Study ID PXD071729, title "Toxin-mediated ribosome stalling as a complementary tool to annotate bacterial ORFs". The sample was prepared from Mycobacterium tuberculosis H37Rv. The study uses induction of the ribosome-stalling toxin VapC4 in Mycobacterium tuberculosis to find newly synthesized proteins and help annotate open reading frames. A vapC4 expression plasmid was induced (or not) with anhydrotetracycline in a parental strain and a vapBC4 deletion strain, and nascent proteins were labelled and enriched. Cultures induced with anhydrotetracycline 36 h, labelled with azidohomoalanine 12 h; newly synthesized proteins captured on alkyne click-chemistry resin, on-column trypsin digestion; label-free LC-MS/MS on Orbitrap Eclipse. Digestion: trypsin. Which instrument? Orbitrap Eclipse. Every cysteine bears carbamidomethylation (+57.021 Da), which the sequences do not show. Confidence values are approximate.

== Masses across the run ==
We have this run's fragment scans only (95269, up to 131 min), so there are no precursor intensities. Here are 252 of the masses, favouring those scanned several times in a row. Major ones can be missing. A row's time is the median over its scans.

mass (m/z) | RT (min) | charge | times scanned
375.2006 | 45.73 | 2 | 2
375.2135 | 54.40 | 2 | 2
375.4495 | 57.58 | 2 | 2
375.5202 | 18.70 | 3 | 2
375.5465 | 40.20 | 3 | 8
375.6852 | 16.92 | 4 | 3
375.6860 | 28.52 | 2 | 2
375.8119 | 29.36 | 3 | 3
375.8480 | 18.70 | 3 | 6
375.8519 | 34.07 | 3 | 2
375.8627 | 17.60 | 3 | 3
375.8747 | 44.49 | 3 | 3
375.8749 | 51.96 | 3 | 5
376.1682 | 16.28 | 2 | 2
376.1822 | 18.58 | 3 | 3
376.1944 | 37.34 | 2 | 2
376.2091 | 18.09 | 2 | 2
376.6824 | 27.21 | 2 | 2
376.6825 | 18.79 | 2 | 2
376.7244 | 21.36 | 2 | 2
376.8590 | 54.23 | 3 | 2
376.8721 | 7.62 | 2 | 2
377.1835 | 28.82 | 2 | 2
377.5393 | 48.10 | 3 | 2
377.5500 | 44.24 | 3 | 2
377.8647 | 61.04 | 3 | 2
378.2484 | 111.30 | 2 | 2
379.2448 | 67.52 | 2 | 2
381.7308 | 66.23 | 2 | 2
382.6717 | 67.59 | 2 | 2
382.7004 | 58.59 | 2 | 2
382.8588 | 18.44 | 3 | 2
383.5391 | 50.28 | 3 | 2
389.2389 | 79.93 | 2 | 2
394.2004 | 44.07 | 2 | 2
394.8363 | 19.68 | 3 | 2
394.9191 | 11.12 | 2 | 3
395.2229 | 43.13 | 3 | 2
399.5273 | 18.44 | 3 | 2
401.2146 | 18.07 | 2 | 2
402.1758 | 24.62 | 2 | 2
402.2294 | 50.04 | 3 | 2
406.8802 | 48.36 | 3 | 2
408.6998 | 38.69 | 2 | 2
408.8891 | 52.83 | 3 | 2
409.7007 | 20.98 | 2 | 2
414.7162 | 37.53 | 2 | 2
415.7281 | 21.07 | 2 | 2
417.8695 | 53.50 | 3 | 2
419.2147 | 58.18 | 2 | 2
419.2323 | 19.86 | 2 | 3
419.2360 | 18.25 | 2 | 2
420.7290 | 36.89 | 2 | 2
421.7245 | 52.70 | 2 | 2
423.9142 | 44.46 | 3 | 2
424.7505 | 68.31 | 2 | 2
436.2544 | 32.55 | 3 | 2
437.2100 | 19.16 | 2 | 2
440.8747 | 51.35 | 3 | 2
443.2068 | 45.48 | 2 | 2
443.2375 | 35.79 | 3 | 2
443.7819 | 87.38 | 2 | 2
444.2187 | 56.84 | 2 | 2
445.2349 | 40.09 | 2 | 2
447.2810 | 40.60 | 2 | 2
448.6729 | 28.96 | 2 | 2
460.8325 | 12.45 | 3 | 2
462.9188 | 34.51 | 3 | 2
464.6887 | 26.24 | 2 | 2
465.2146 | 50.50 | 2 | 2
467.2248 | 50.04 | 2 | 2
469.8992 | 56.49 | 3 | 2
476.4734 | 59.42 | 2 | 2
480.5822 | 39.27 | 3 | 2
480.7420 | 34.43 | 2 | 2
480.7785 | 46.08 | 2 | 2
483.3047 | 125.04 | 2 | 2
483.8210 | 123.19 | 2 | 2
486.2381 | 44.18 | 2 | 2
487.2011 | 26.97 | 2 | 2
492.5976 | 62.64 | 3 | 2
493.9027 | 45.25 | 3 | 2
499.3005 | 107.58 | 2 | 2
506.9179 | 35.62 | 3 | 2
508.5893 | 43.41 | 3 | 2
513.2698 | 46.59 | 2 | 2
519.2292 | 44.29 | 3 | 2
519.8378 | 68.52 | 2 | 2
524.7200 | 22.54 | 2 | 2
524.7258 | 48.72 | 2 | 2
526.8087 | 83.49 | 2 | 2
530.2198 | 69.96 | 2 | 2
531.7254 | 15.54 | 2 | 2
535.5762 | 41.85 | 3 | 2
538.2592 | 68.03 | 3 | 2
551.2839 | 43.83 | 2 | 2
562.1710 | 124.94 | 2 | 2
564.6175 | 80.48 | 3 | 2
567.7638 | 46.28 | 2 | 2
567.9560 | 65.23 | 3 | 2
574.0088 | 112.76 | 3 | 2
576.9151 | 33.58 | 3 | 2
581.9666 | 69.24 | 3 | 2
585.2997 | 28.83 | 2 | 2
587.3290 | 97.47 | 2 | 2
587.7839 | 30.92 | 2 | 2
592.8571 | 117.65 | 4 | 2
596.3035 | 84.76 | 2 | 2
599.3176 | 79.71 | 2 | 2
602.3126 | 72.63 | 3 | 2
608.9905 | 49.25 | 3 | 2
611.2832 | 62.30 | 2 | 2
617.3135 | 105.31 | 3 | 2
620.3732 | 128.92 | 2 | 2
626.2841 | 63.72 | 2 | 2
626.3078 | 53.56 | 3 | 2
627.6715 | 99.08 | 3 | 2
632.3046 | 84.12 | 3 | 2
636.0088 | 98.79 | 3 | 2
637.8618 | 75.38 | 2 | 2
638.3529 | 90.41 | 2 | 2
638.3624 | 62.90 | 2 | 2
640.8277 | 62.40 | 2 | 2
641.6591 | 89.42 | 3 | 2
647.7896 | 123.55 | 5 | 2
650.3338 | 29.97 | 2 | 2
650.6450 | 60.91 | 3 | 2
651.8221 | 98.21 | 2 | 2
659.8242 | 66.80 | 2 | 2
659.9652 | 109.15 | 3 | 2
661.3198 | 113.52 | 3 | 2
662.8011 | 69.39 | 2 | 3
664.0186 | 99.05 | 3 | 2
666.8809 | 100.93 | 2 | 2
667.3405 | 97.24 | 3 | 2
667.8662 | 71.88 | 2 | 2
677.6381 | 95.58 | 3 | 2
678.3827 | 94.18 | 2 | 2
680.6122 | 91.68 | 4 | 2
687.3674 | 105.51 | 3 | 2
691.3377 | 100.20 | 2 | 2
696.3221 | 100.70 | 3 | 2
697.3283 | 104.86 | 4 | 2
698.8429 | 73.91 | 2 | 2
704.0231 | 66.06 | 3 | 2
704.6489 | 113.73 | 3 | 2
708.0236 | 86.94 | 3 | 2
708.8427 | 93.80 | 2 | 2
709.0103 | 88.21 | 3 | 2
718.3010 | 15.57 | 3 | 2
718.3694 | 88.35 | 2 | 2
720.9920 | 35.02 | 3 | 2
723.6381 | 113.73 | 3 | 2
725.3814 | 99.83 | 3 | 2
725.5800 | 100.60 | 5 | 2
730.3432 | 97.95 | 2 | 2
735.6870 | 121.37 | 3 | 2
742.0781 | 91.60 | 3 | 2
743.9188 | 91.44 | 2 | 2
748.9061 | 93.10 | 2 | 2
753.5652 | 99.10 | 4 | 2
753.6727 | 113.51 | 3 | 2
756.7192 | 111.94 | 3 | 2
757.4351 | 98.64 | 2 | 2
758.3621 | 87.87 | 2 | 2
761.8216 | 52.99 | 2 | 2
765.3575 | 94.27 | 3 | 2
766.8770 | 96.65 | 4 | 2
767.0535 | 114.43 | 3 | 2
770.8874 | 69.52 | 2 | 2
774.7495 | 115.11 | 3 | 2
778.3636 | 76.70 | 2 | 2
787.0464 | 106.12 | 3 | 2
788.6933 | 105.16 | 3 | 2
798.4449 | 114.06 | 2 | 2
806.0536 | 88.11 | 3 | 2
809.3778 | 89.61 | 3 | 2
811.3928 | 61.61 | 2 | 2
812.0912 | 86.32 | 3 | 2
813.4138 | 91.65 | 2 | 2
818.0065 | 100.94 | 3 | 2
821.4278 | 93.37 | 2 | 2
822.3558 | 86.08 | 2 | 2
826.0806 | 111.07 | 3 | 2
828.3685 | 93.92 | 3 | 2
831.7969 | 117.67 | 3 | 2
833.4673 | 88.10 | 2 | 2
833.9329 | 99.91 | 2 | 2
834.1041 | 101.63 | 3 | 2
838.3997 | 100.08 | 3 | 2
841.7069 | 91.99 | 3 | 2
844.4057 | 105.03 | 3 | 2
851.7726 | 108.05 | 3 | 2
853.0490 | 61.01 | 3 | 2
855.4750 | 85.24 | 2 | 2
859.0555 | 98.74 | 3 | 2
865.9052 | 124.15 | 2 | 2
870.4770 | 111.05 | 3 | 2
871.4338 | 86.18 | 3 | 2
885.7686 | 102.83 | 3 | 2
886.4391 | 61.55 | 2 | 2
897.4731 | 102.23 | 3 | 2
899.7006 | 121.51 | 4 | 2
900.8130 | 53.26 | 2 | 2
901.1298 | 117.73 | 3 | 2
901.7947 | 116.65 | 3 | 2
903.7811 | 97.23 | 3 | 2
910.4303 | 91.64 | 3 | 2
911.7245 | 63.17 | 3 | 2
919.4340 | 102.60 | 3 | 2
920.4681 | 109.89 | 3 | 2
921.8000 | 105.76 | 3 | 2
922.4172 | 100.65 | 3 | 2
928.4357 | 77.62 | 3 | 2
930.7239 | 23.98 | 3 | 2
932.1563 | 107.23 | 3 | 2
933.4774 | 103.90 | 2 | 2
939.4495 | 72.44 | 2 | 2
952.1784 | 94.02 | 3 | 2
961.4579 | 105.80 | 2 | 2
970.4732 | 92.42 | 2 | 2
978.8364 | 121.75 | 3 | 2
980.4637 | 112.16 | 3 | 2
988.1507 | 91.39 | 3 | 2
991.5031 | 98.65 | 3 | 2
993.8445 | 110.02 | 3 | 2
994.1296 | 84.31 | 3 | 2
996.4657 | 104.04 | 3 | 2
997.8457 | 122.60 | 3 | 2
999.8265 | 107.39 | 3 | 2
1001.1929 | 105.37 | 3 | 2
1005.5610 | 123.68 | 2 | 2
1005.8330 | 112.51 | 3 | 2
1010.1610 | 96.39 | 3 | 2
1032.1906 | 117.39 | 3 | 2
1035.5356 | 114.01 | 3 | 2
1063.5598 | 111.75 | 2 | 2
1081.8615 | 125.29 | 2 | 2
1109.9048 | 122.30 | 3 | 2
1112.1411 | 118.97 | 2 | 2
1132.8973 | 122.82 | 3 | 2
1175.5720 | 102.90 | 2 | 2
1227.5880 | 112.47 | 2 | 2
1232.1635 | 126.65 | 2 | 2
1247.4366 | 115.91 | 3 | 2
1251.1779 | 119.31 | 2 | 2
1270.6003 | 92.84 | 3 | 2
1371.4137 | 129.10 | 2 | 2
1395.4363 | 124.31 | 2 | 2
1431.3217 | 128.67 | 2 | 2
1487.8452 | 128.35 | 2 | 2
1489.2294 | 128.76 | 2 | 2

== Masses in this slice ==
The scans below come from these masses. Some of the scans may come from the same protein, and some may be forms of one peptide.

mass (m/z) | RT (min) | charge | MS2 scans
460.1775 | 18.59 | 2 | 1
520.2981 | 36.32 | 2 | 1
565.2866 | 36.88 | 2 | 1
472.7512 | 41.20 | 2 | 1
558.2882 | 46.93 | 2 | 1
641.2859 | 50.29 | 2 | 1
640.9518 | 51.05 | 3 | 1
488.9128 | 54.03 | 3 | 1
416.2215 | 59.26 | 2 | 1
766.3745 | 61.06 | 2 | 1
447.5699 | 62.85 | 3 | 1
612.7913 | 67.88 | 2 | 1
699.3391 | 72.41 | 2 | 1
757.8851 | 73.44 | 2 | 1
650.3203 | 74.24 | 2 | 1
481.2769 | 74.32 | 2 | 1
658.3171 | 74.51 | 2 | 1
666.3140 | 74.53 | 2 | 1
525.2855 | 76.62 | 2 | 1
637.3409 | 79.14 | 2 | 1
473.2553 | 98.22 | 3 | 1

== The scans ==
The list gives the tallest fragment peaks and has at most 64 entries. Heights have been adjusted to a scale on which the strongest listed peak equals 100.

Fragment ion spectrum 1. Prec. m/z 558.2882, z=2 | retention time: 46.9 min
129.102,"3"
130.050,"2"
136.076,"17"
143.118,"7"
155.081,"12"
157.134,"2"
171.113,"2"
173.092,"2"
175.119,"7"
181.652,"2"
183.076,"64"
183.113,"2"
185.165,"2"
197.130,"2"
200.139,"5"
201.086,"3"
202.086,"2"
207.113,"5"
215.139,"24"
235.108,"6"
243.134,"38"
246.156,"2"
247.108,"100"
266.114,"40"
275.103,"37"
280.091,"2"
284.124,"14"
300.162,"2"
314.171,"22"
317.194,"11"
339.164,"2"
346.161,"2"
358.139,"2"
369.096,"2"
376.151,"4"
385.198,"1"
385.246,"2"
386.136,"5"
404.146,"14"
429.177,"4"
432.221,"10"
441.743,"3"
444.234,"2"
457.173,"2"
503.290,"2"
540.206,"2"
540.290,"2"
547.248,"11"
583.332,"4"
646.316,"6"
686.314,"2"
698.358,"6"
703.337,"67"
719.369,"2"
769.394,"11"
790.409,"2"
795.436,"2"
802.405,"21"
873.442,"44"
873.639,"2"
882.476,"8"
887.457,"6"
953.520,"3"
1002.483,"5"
Potential peptides:
1. LEAVGVDDAAR (prob. 99%)
Identified fragments:
y(7) 703.337
y(9) 873.442
b(2) 243.134
a(2) 215.139
b(3) 314.171
y(8) 802.405
y(3) 317.194
y(5) 547.248
y(4) 432.221
y(1) 175.119
y(6) 646.316
y(10) 1002.483
y(2) 246.156
y(7)-17 686.314
Further peaks fit a co-eluting peptide: YALADSHLAR (2+), giving b(2) 235.108, y(5) 583.332, y(6) 698.358, y(7) 769.394, y(8) 882.476, y(9) 953.520

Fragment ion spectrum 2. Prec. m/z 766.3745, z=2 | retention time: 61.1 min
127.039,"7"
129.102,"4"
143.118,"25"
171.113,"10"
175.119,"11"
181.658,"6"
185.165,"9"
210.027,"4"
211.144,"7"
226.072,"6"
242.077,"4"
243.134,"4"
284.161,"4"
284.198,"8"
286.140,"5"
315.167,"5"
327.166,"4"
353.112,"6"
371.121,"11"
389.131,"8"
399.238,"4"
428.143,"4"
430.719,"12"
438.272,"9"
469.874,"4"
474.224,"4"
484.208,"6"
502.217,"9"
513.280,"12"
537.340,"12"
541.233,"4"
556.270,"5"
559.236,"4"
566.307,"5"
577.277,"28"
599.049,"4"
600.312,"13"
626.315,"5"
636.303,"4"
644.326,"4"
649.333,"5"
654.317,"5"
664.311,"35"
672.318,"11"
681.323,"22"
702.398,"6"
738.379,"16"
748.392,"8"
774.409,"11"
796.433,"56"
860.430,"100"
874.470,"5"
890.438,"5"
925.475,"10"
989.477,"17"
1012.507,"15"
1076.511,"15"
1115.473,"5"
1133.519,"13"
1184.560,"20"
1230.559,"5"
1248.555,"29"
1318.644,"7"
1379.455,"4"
Potential peptides:
1. GILN(+0.98)GSEPVSPASM(+15.99)R (prob. 99%)
Identified fragments:
y(8) 860.430
y(8)-64 796.433
y(6) 664.311
y(12) 1248.555
y(5) 577.277
a(2) 143.118
y(13)^2 681.323
y(12)-64 1184.560
y(9) 989.477
y(10)-64 1012.507
y(10) 1076.511
y(11) 1133.519
y(6)-64 600.312
y(5)-64 513.280
y(8)^2 430.719
y(1) 175.119
b(7) 672.318
y(9)-64 925.475
b(2) 171.113
b(3) 284.198
internal-N(+0.98)GSE 389.131
y(12)-18 1230.559
b(7)-18 654.317
internal-LN(+0.98)G 286.140
a(7) 644.326
internal-PVS 284.161

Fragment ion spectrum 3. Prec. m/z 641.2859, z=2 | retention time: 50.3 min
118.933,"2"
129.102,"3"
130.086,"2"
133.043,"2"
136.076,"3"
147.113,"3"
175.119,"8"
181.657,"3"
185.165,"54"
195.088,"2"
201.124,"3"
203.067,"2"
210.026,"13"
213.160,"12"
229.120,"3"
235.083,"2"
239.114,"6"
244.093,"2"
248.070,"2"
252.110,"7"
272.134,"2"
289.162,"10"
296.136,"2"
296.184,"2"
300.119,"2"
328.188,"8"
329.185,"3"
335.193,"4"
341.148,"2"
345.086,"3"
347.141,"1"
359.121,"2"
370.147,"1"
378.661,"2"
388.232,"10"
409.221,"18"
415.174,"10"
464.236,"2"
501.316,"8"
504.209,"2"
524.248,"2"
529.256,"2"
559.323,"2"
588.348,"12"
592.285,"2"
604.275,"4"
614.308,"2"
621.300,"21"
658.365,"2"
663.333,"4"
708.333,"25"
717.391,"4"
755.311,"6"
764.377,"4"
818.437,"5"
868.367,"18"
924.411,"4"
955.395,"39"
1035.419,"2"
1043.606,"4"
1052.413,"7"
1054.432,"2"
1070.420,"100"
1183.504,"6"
Potential peptides:
1. DLECTAQESTK (prob. 90%)
Identified fragments:
y(8) 924.411
y(6) 663.333
y(7) 764.377
y(3) 335.193
a(2) 201.124
b(2) 229.120
y(1) 147.113
y(1)-18 129.102
C(cam) immonium 133.043
y(4) 464.236
y(1)-17 130.086

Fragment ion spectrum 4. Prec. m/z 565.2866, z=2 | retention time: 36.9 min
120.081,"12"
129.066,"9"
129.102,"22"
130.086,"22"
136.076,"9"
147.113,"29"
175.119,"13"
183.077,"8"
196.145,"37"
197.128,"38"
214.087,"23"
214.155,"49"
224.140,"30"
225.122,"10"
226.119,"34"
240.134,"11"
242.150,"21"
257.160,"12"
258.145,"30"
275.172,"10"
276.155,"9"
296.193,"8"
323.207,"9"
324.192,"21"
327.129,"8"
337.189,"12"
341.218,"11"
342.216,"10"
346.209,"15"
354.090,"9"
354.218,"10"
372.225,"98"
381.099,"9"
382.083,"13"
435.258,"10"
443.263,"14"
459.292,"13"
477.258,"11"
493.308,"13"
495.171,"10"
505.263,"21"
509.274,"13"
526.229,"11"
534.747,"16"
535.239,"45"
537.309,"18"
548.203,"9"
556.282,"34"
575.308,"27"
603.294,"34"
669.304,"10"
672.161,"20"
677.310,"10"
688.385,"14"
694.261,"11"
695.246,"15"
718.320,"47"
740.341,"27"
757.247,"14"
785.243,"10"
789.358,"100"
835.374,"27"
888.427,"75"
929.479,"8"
Potential peptides:
1. QLVADCAPQK (prob. 99%)
Identified fragments:
y(7) 789.358
y(3) 372.225
y(8) 888.427
a(2) 214.155
y(6) 718.320
internal-PQ 226.119
y(5) 603.294
precursor-18^2 556.282
y(2)-17 258.145
b(2)-18 224.140
y(1) 147.113
b(7)-18 740.341
y(1)-17 130.086
y(1)-18 129.102
b(3)-17 324.192
b(2) 242.150
y(4) 443.263
b(5)-18 509.274
y(2)-18 257.160
b(3) 341.218
b(6)-18 669.304
y(2) 275.172
b(2)-17 225.122
b(3)-18 323.207

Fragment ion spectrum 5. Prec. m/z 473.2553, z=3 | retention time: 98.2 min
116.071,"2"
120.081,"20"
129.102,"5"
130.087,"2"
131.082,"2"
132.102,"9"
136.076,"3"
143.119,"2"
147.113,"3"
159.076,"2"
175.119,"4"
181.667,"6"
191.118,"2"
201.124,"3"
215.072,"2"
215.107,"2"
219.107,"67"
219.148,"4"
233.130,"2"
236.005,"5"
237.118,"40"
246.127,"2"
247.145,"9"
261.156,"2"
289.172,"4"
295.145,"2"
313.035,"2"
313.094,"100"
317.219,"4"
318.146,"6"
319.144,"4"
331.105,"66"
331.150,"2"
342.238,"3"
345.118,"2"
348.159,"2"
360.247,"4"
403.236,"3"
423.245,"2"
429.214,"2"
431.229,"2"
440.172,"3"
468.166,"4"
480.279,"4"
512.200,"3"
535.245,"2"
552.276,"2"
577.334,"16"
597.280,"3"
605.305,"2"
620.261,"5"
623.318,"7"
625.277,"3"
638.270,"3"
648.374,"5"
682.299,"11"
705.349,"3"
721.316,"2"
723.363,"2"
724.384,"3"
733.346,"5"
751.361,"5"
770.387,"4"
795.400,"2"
Potential peptides:
1. KFFEAFAPYGLK (prob. 99%)
Identified fragments:
F immonium 120.081
y(5) 577.334
b(5) 623.318
y(1)-18 129.102
y(6) 648.374
y(5)^2 289.172
y(4) 480.279
b(6) 770.387
y(3) 317.219
Y immonium 136.076
y(1) 147.113
y(1)-17 130.087
b(5)-18 605.305
b(3) 423.245
b(4) 552.276

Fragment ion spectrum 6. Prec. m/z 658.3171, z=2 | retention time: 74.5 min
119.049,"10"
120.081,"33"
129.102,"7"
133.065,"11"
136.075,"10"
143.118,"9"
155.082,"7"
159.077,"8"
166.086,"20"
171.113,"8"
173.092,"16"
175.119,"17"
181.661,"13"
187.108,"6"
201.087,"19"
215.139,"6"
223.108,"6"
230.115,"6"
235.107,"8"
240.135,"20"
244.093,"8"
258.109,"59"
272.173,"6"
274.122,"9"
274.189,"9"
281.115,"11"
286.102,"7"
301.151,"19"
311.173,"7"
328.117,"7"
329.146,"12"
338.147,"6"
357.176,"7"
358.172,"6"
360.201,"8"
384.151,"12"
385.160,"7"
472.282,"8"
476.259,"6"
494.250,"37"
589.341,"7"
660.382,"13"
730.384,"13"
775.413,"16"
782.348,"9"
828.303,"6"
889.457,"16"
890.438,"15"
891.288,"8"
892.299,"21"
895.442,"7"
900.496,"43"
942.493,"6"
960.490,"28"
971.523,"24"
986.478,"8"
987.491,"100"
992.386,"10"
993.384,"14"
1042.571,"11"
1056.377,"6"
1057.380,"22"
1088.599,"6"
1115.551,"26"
Potential peptides:
1. AEGAPDDALW(+15.99)VR (prob. 90%)
Identified fragments:
y(8) 987.491
b(3) 258.109
y(8)^2 494.250
y(10) 1115.551
a(4) 301.151
b(2) 201.087
y(1) 175.119
y(6) 775.413
a(2) 173.092
y(7) 890.438
y(5) 660.382
b(4) 329.146
y(2) 274.189
internal-PDD 328.117
y(3) 476.259
a(3) 230.115

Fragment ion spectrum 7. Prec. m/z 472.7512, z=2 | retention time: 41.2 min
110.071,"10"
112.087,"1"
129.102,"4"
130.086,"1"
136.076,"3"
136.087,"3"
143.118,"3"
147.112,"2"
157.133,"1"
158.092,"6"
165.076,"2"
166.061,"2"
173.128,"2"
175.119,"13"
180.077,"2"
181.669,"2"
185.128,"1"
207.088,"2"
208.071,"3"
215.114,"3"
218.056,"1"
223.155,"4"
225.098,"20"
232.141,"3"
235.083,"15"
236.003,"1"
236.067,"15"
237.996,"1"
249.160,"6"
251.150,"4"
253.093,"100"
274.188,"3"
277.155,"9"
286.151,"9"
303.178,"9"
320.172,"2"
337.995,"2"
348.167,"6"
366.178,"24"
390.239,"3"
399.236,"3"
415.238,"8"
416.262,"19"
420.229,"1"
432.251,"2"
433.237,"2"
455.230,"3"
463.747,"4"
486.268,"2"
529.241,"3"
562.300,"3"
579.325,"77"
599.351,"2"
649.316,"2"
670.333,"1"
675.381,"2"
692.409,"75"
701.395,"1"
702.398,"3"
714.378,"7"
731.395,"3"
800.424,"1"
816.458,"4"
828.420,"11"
Potential peptides:
1. DHLYIAGR (prob. 99%)
Identified fragments:
b(2) 253.093
y(5) 579.325
y(6) 692.409
b(3) 366.178
a(2) 225.098
y(4) 416.262
b(2)-18 235.083
y(1) 175.119
H immonium 110.071
y(3) 303.178
internal-LY 277.155
y(3)-17 286.151
y(7)^2 415.238
internal-LY-28 249.160
y(1)-17 158.092
b(3)-18 348.167
internal-HL-28 223.155
internal-HL 251.150
precursor-18^2 463.747
internal-LYI 390.239
y(2)-17 215.114
y(5)-17 562.300
Y immonium 136.076
y(2) 232.141
y(4)-17 399.236
b(4) 529.241
y(6)-17 675.381
R-17 immonium 112.087
internal-IA-28 157.133
internal-IA 185.128

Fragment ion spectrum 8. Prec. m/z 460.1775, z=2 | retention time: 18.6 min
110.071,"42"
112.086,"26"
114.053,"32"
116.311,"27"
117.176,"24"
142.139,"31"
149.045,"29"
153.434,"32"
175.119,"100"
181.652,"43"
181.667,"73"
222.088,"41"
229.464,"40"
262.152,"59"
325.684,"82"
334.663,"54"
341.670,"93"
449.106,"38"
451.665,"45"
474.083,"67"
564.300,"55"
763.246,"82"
Potential peptides: no confident match

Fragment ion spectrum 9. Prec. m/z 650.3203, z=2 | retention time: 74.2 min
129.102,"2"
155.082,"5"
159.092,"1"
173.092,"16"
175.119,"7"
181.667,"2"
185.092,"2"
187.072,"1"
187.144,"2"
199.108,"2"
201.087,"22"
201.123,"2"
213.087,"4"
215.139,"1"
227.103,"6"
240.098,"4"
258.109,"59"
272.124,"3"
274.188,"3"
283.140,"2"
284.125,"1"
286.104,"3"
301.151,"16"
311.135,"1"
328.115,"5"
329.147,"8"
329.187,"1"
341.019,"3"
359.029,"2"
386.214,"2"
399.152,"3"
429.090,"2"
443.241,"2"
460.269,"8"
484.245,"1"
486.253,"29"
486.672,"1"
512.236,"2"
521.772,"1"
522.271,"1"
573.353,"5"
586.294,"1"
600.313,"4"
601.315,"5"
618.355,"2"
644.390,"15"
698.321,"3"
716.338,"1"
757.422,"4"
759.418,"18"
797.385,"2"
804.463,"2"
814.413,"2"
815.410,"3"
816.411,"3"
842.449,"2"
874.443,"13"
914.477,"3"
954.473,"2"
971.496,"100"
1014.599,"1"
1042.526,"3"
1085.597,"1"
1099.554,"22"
Relative to scan 6, the neutral mass is about 15.99 Da lighter. Recurring here: that scan's b(2), b(3), b(4), y(1) and y(2). Shifted by that mass: that scan's y(3) to 460.269, y(5) to 644.390, y(6) to 759.418, y(7) to 874.443, y(8) to 971.496.
Potential peptides:
1. AEGAPDDALWVR (prob. 99%)
Identified fragments:
y(8) 971.496
b(3) 258.109
y(8)^2 486.253
y(10) 1099.554
b(2) 201.087
y(6) 759.418
a(4) 301.151
a(2) 173.092
y(5) 644.390
y(7) 874.443
b(4) 329.147
y(3) 460.269
y(1) 175.119
y(4) 573.353
internal-PDD 328.115
internal-PD 213.087
b(3)-18 240.098
internal-APDD 399.152
y(2) 274.188
y(9) 1042.526
internal-PDDALW 698.321
y(8)-17 954.473
internal-PDDAL 512.236
internal-PD-28 185.092
y(3)-17 443.241
y(9)^2 isotope 522.271
internal-EG 187.072
internal-APD 284.125
W immonium 159.092
b(4)-18 311.135
y(9)^2 521.772

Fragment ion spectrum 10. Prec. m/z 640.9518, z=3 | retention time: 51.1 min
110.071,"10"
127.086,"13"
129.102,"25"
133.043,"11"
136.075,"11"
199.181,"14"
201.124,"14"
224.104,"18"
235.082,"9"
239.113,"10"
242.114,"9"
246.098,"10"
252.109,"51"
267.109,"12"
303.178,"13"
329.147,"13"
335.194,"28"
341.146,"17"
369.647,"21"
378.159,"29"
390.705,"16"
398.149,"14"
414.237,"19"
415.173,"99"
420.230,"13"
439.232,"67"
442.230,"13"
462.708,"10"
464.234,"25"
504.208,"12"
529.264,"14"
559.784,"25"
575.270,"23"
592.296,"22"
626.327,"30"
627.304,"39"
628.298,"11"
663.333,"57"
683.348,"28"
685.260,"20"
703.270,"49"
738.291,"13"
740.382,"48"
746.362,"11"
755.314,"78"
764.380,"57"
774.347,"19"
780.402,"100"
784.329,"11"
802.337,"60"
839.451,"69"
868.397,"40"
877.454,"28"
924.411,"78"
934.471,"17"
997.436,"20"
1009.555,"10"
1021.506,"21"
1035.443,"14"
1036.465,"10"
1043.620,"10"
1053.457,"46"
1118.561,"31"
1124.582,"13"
Compared with scan 3, this peptide measures about 639.28 Da heavier. Shared peaks include that scan's y(3), y(4), y(6), y(7) and y(8). Shifted by that mass: scan 3's b(2) to 868.397 (b(7) here).
Potential peptides:
1. NHYPQDLECTAQESTK (prob. 99%)
Identified fragments:
b(3) 415.173
y(8) 924.411
b(6) 755.314
y(6) 663.333
y(7) 764.380
b(2) 252.109
y(9) 1053.457
b(7) 868.397
b(6)^2 378.159
y(3) 335.194
y(4) 464.234
y(1)-18 129.102
y(5)-17 575.270
y(5) 592.296
b(6)-17^2 369.647
b(8) 997.436
internal-PQD 341.146
y(9)-18 1035.443
b(3)-17 398.149
b(6)-17 738.291
internal-YPQD 504.208
C(cam) immonium 133.043
Y immonium 136.075
H immonium 110.071
y(8)^2 462.708
b(2)-17 235.082
Further peaks fit a co-eluting peptide: GVDGIVLSNHGGR (2+), giving b(4) 329.147, b(5) 442.230, y(7) 740.382, y(8) 839.451, y(10) 1009.555, y(11) 1124.582

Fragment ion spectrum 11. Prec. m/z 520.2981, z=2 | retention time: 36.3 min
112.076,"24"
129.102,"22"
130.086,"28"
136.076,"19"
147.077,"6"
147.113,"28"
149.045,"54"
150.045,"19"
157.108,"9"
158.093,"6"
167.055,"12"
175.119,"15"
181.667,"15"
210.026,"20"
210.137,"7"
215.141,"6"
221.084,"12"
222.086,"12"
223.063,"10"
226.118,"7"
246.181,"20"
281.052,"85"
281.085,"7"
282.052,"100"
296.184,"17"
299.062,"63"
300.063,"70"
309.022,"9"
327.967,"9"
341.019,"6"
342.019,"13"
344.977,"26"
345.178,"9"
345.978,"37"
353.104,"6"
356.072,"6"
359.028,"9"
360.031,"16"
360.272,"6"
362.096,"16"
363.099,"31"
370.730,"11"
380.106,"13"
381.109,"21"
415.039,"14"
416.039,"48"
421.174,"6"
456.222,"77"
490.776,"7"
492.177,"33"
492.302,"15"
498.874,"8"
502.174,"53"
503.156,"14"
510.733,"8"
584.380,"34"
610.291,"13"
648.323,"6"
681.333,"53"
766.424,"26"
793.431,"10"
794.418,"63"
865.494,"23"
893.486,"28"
Potential peptides:
1. RPSDPGALVK (prob. 99%)
Identified fragments:
b(4) 456.222
b(8) 794.418
b(7) 681.333
y(6) 584.380
b(9) 893.486
y(1) 147.113
y(1)-17 130.086
a(8) 766.424
a(9) 865.494
y(1)-18 129.102
y(2) 246.181
b(6) 610.291
internal-PGA 226.118

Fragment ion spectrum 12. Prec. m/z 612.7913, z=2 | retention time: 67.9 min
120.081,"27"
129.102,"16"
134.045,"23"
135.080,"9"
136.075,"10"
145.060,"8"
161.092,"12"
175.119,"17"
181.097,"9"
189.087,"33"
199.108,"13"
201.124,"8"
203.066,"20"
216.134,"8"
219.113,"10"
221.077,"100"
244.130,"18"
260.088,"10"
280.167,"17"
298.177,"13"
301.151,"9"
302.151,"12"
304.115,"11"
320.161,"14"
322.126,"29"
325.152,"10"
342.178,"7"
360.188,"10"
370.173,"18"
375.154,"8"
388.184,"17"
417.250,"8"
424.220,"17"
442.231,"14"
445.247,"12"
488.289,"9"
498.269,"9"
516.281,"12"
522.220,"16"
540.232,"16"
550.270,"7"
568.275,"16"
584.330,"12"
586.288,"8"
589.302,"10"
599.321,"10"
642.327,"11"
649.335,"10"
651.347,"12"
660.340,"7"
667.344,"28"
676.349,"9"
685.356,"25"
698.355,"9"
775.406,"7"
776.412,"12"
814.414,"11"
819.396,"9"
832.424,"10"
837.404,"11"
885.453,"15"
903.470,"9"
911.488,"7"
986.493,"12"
Potential peptides:
1. SGVGSPTVFATSD (prob. 99%)
Identified fragments:
y(2) 221.077
internal-TS 189.087
y(3) 322.126
b(8)-18 667.344
F immonium 120.081
b(8) 685.356
y(1) 134.045
y(2)-18 203.066
b(3) 244.130
b(5)-18 370.173
internal-PTV-18 280.167
b(5) 388.184
y(5)-18 522.220
b(7)-18 568.275
y(5) 540.232
b(10)-18 885.453
internal-FAT 320.161
internal-PT 199.108
internal-PTV 298.177
internal-PTVF 445.247
internal-PTVFA 516.281
b(11)-18 986.493
internal-TS-28 161.092
internal-FAT-18 302.151
y(3)-18 304.115
b(9)-18 814.414
y(8) 837.404
a(5) 360.188
b(9) 832.424
internal-FA 219.113
b(4) 301.151
y(8)-18 819.396
b(10) 903.470
internal-PT-18 181.097
y(4)-18 375.154
b(7) 586.288
b(2) 145.060
internal-TV 201.124
a(3) 216.134

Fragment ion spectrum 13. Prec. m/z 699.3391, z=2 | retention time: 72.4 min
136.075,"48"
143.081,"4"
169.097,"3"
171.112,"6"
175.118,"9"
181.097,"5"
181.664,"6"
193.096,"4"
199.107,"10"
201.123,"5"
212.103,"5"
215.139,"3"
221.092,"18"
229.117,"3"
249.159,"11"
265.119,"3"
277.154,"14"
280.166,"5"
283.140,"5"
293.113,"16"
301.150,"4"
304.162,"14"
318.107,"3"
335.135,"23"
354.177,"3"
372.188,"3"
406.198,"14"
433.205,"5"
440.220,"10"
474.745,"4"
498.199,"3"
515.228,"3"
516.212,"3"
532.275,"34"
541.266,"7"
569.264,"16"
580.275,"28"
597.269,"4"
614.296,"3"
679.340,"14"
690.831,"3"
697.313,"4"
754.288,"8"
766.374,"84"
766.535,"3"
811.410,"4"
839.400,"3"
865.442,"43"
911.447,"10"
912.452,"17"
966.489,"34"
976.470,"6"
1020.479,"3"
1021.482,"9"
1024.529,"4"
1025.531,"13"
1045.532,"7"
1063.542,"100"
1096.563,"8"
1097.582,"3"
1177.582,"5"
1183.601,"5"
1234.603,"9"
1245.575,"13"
Potential peptides:
1. YGNPTVSVFEER (prob. 99%)
Identified fragments:
y(9) 1063.542
y(6) 766.374
Y immonium 136.075
y(7) 865.442
y(9)^2 532.275
y(8) 966.489
y(4) 580.275
b(3) 335.135
b(2) 221.092
y(5) 679.340
y(2) 304.162
internal-PT 199.107
y(1) 175.118
y(11) 1234.603
y(9)-18 1045.532
internal-PT-28 171.112
y(3) 433.205
internal-NP 212.103
y(10) 1177.582
internal-TV 201.123
internal-PT-18 181.097
a(2) 193.096
y(8)-18^2 474.745
precursor-17^2 690.831
b(3)-17 318.107
b(5)-18 515.228
b(6)-18 614.296
b(5)-17 516.212

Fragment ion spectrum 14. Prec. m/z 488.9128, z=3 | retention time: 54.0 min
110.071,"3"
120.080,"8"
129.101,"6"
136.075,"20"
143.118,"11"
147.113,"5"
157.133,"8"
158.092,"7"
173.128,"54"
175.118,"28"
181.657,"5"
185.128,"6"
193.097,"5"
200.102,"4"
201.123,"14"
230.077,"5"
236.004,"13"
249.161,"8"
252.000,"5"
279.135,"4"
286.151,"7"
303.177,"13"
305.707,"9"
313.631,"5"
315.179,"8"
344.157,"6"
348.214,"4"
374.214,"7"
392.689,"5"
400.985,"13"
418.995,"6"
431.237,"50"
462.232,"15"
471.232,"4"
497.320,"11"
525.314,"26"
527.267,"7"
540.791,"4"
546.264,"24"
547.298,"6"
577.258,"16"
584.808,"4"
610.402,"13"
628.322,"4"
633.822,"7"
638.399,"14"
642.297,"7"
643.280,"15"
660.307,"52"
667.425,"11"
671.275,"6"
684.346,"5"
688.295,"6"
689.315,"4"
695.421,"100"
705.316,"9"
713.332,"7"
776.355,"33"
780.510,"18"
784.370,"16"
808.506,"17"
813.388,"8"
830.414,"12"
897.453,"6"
Potential peptides: no reliable match

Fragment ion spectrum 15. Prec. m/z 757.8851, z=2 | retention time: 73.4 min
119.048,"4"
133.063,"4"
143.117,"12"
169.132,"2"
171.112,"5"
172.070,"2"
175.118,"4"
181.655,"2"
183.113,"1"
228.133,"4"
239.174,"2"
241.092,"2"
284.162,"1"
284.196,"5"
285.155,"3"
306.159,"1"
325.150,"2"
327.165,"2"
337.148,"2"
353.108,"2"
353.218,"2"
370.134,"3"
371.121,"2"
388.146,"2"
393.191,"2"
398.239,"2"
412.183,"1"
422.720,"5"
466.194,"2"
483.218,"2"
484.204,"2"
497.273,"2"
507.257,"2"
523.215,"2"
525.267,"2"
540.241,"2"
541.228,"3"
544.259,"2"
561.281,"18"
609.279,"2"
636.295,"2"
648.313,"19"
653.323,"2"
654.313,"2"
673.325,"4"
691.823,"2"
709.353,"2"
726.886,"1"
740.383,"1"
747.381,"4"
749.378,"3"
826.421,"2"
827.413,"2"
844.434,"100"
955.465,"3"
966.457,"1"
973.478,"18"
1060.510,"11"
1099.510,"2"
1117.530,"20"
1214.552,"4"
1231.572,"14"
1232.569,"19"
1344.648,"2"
Against scan 2, this peptide measures about 16.98 Da lighter. The peaks in common include that scan's b(2), b(3) and y(1). Moved by the same mass: scan 2's y(12) to 1231.572.
Potential peptides:
1. GILNGSEPVSPASMR (prob. 99%)
Identified fragments:
y(8) 844.434
y(11) 1117.530
y(6) 648.313
y(12) isotope 1232.569
y(9) 973.478
y(5) 561.281
y(12) 1231.572
a(2) 143.117
y(10) 1060.510
y(8)^2 422.720
b(2) 171.112
b(3) 284.196
internal-LN 228.133
y(7) 747.381
y(1) 175.118
y(12)-17 1214.552
y(9)-18 955.465
internal-LNG 285.155
precursor-17^2 749.378
b(7)-17 654.313
y(8)-17 827.413
b(7)-18 653.323
y(3) 393.191
y(11)-18 1099.510
b(6)-17 525.267
internal-NGSE 388.146
y(13) 1344.648
y(5)-17 544.259
y(8)-18 826.421
internal-NG 172.070
b(4) 398.239
y(2) 306.159
internal-PVS 284.162

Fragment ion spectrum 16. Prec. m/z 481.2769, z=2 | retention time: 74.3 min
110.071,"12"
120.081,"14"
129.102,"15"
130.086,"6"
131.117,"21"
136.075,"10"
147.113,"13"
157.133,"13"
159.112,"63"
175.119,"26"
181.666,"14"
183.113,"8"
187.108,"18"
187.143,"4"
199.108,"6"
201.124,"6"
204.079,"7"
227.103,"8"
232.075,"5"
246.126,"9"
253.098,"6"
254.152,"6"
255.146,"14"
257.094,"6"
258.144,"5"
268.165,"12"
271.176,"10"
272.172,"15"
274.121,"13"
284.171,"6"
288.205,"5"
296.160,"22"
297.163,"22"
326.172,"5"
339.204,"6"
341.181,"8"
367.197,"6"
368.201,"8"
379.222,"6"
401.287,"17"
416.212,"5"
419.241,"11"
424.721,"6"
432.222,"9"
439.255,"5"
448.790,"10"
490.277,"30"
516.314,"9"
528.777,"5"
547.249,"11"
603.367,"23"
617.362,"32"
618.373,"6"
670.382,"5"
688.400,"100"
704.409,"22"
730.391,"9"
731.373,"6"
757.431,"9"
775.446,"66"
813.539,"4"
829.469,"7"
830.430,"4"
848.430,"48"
Potential peptides:
1. SVATLAFPR (prob. 99%)
Identified fragments:
y(7) 775.446
a(2) 159.112
y(4) 490.277
y(1) 175.119
y(5) 603.367
y(6) 704.409
b(2) 187.108
y(2) 272.172
F immonium 120.081
y(2)-17 255.146
y(3) 419.241
y(7)-18 757.431
b(4)-18 341.181
y(7)-18^2 379.222
b(3) 258.144
Further peaks fit a co-eluting peptide: LCATDLLR (2+), giving b(2) 274.121, y(2) 288.205, y(3) 401.287, y(4) 516.314, y(5) 617.362, y(6) 688.400, y(7) 848.430

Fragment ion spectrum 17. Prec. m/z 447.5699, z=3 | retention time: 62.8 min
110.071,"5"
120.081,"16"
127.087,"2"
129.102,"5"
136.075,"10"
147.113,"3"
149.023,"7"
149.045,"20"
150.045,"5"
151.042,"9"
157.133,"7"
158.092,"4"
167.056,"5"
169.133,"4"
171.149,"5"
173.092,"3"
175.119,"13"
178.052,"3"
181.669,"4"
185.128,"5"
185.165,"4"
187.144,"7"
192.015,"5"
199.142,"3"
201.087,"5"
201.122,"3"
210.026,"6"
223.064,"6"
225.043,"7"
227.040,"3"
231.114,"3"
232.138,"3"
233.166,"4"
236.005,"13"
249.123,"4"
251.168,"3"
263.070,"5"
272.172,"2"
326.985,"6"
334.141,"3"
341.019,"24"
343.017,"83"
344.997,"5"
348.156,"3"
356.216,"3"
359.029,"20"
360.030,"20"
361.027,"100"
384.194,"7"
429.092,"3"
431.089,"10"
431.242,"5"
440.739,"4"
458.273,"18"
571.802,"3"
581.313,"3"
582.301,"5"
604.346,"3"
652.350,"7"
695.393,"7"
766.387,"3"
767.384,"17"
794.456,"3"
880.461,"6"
Potential peptides:
1. IAEFLN(+0.98)GHPSVR (prob. 99%)
Identified fragments:
y(4) 458.273
y(7) 767.384
F immonium 120.081
y(1) 175.119
a(2) 157.133
y(6) 652.350
y(7)^2 384.194
y(8) 880.461
H immonium 110.071
b(2) 185.128
y(8)^2 440.739
y(1)-17 158.092

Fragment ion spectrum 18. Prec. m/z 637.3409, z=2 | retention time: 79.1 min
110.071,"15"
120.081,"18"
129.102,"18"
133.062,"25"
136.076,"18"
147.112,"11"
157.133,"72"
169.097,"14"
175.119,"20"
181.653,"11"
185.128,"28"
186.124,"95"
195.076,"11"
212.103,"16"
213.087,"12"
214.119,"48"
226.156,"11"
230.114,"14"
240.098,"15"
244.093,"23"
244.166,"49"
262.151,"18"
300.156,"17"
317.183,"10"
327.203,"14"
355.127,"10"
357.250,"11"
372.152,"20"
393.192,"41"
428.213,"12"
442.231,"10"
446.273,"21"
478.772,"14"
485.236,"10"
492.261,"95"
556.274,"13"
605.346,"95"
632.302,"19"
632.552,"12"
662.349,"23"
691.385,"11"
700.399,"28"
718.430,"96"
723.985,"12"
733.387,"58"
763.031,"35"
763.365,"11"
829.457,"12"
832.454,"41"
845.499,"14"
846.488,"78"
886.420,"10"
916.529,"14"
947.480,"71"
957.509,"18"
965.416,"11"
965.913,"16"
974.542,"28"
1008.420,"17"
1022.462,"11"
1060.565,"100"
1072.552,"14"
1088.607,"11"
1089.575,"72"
Potential peptides:
1. NVLDVATDASLR (prob. 99%)
Identified fragments:
y(10) 1060.565
a(2) 186.124
y(9) 947.480
y(7) 733.387
b(2) 214.119
y(8) 832.454
y(6) 662.349
y(4) 446.273
y(1) 175.119
b(3) 327.203
b(4) 442.231
Further peaks fit a co-eluting peptide: ALDQQLIVMSR (2+), giving b(2) 185.128, y(2) 262.151, b(3) 300.156, y(3) 393.192, b(4) 428.213, y(4) 492.261, b(5) 556.274, y(5) 605.346, y(6) 718.430, y(7) 846.488, y(8) 974.542, y(9) 1089.575

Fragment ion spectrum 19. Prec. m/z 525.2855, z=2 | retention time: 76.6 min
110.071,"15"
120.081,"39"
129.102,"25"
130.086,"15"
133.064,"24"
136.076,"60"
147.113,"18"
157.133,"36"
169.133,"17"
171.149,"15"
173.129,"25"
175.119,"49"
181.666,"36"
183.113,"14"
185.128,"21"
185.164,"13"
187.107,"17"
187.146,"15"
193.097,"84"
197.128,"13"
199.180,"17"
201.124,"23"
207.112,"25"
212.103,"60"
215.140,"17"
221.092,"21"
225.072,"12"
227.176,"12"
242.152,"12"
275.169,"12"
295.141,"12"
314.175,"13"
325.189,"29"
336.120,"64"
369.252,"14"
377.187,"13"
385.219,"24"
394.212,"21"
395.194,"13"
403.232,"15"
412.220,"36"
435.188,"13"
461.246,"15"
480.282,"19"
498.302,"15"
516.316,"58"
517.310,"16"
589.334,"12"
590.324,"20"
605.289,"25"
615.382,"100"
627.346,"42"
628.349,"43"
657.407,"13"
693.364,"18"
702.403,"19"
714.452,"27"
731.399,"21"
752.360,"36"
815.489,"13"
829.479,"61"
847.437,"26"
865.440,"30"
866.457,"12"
Potential peptides:
1. GYDVVILDR (prob. 99%)
Identified fragments:
y(5) 615.382
a(2) 193.097
b(3) 336.120
y(7) 829.479
Y immonium 136.076
y(4) 516.316
y(1) 175.119
y(6) 714.452
y(3)-18 385.219
b(2) 221.092
y(4)-18 498.302
y(3) 403.232
b(4) 435.188

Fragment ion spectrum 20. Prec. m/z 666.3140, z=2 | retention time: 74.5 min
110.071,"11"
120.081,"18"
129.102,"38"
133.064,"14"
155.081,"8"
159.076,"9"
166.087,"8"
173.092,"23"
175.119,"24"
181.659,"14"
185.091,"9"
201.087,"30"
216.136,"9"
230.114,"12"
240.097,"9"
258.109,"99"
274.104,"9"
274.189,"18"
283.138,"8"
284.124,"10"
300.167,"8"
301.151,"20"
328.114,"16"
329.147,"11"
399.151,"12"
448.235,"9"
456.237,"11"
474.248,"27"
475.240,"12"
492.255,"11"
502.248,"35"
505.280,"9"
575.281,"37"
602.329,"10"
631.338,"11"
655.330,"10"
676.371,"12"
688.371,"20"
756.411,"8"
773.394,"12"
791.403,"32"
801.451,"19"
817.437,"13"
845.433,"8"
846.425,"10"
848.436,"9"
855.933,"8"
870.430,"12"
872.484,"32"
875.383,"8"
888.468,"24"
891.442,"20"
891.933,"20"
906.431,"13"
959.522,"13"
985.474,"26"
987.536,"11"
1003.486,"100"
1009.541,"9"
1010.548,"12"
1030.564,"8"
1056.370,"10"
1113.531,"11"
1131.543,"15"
Relative to scan 9, the neutral mass is about 31.99 Da heavier. Shared peaks include scan 9's b(2), b(3), b(4), y(1) and y(2). Shifted by that mass: that scan's y(3) to 492.255, y(5) to 676.371, y(6) to 791.403, y(7) to 906.431, y(8) to 1003.486.
Potential peptides:
1. AEGAPDDALW(+31.99)VR (prob. 90%)
Identified fragments:
y(8) 1003.486
b(3) 258.109
y(8)^2 502.248
y(6) 791.403
b(2) 201.087
y(3)-18 474.248
y(8)-18 985.474
y(1) 175.119
a(2) 173.092
a(4) 301.151
y(2) 274.189
internal-PDD 328.114
y(10) 1131.543
y(7) 906.431
a(3) 230.114
y(6)-18 773.394
y(5) 676.371
internal-APDD 399.151
b(4) 329.147
y(10)-18 1113.531
y(3) 492.255
internal-APD 284.124
b(3)-18 240.097

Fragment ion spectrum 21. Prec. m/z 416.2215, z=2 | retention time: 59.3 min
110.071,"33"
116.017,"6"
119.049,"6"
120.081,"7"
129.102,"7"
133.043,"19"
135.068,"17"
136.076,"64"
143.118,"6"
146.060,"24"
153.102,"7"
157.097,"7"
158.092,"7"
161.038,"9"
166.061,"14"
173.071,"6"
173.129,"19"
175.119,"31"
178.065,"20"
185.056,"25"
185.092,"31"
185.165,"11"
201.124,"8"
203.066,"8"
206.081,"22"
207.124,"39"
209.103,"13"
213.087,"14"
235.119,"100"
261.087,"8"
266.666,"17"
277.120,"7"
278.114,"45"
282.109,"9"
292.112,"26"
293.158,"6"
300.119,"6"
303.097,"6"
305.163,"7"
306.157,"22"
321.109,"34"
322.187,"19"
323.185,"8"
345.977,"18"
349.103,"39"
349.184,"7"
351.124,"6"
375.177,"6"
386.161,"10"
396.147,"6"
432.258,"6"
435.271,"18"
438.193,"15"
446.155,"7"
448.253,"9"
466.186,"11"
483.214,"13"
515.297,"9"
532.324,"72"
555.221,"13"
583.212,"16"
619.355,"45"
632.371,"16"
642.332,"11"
Potential peptides:
1. DPSPLFR (prob. 99%)
Identified fragments:
y(4) 532.324
y(5) 619.355
y(1) 175.119
a(2) 185.092
y(2) 322.187
y(3) 435.271
y(4)^2 266.666
b(2) 213.087
y(4)-17 515.297
b(3)-18 282.109
y(1)-17 158.092
y(2)-17 305.163
F immonium 120.081
b(3) 300.119

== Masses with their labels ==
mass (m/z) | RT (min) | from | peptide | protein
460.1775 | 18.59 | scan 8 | unknown | -
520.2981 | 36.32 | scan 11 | RPSDPGALVK | lpqW
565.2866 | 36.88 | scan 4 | QLVADCAPQK | Possible oxidoreductase (P96816)
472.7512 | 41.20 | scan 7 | DHLYIAGR | fadD32
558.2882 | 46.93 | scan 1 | LEAVGVDDAAR | Possible oxidoreductase (P96816)
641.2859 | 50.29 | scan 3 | DLECTAQESTK | fadD32
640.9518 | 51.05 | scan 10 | NHYPQDLECTAQESTK | fadD32
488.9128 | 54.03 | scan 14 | unknown | -
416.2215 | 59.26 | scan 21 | DPSPLFR | Possible oxidoreductase (P96816)
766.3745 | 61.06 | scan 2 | GILN(+0.98)GSEPVSPASM(+15.99)R | fadD32
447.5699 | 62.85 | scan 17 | IAEFLN(+0.98)GHPSVR | metZ
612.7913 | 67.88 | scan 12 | SGVGSPTVFATSD | fadD32
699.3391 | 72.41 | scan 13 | YGNPTVSVFEER | metZ
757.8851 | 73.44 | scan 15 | GILNGSEPVSPASMR | fadD32
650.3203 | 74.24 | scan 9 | AEGAPDDALWVR | fadD32
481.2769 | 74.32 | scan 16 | SVATLAFPR | tmk
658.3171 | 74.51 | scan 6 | AEGAPDDALW(+15.99)VR | fadD32
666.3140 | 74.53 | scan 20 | AEGAPDDALW(+31.99)VR | fadD32
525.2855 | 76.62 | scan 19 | GYDVVILDR | tmk
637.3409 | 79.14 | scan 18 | NVLDVATDASLR | Possible oxidoreductase (P96816)
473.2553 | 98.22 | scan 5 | KFFEAFAPYGLK | fadD32

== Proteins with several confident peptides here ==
- Scans 1, 4, 18 and 21: 4 peptides of Possible oxidoreductase (Rv0139, P96816). These scans cover residues 21-30, 87-93, 101-112 and 207-217 of its 340 residues.
- Scans 2, 3, 5, 6, 7, 9, 10, 12, 15 and 20: 7 peptides of Long-chain-fatty-acid--AMP ligase FadD32 (fadD32, O53580). These scans cover residues 316-342, 462-473, 483-490, 501-516 and 625-637 of its 637 residues.
- Scans 13 and 17: 2 peptides of O-succinylhomoserine sulfhydrylase (metZ, P9WGB5). These scans cover residues 70-81 and 283-294 of its 406 residues.
- Scans 16 and 19: 2 peptides of Thymidylate kinase (tmk, P9WKE1). These scans cover residues 30-38 and 87-95 of its 214 residues.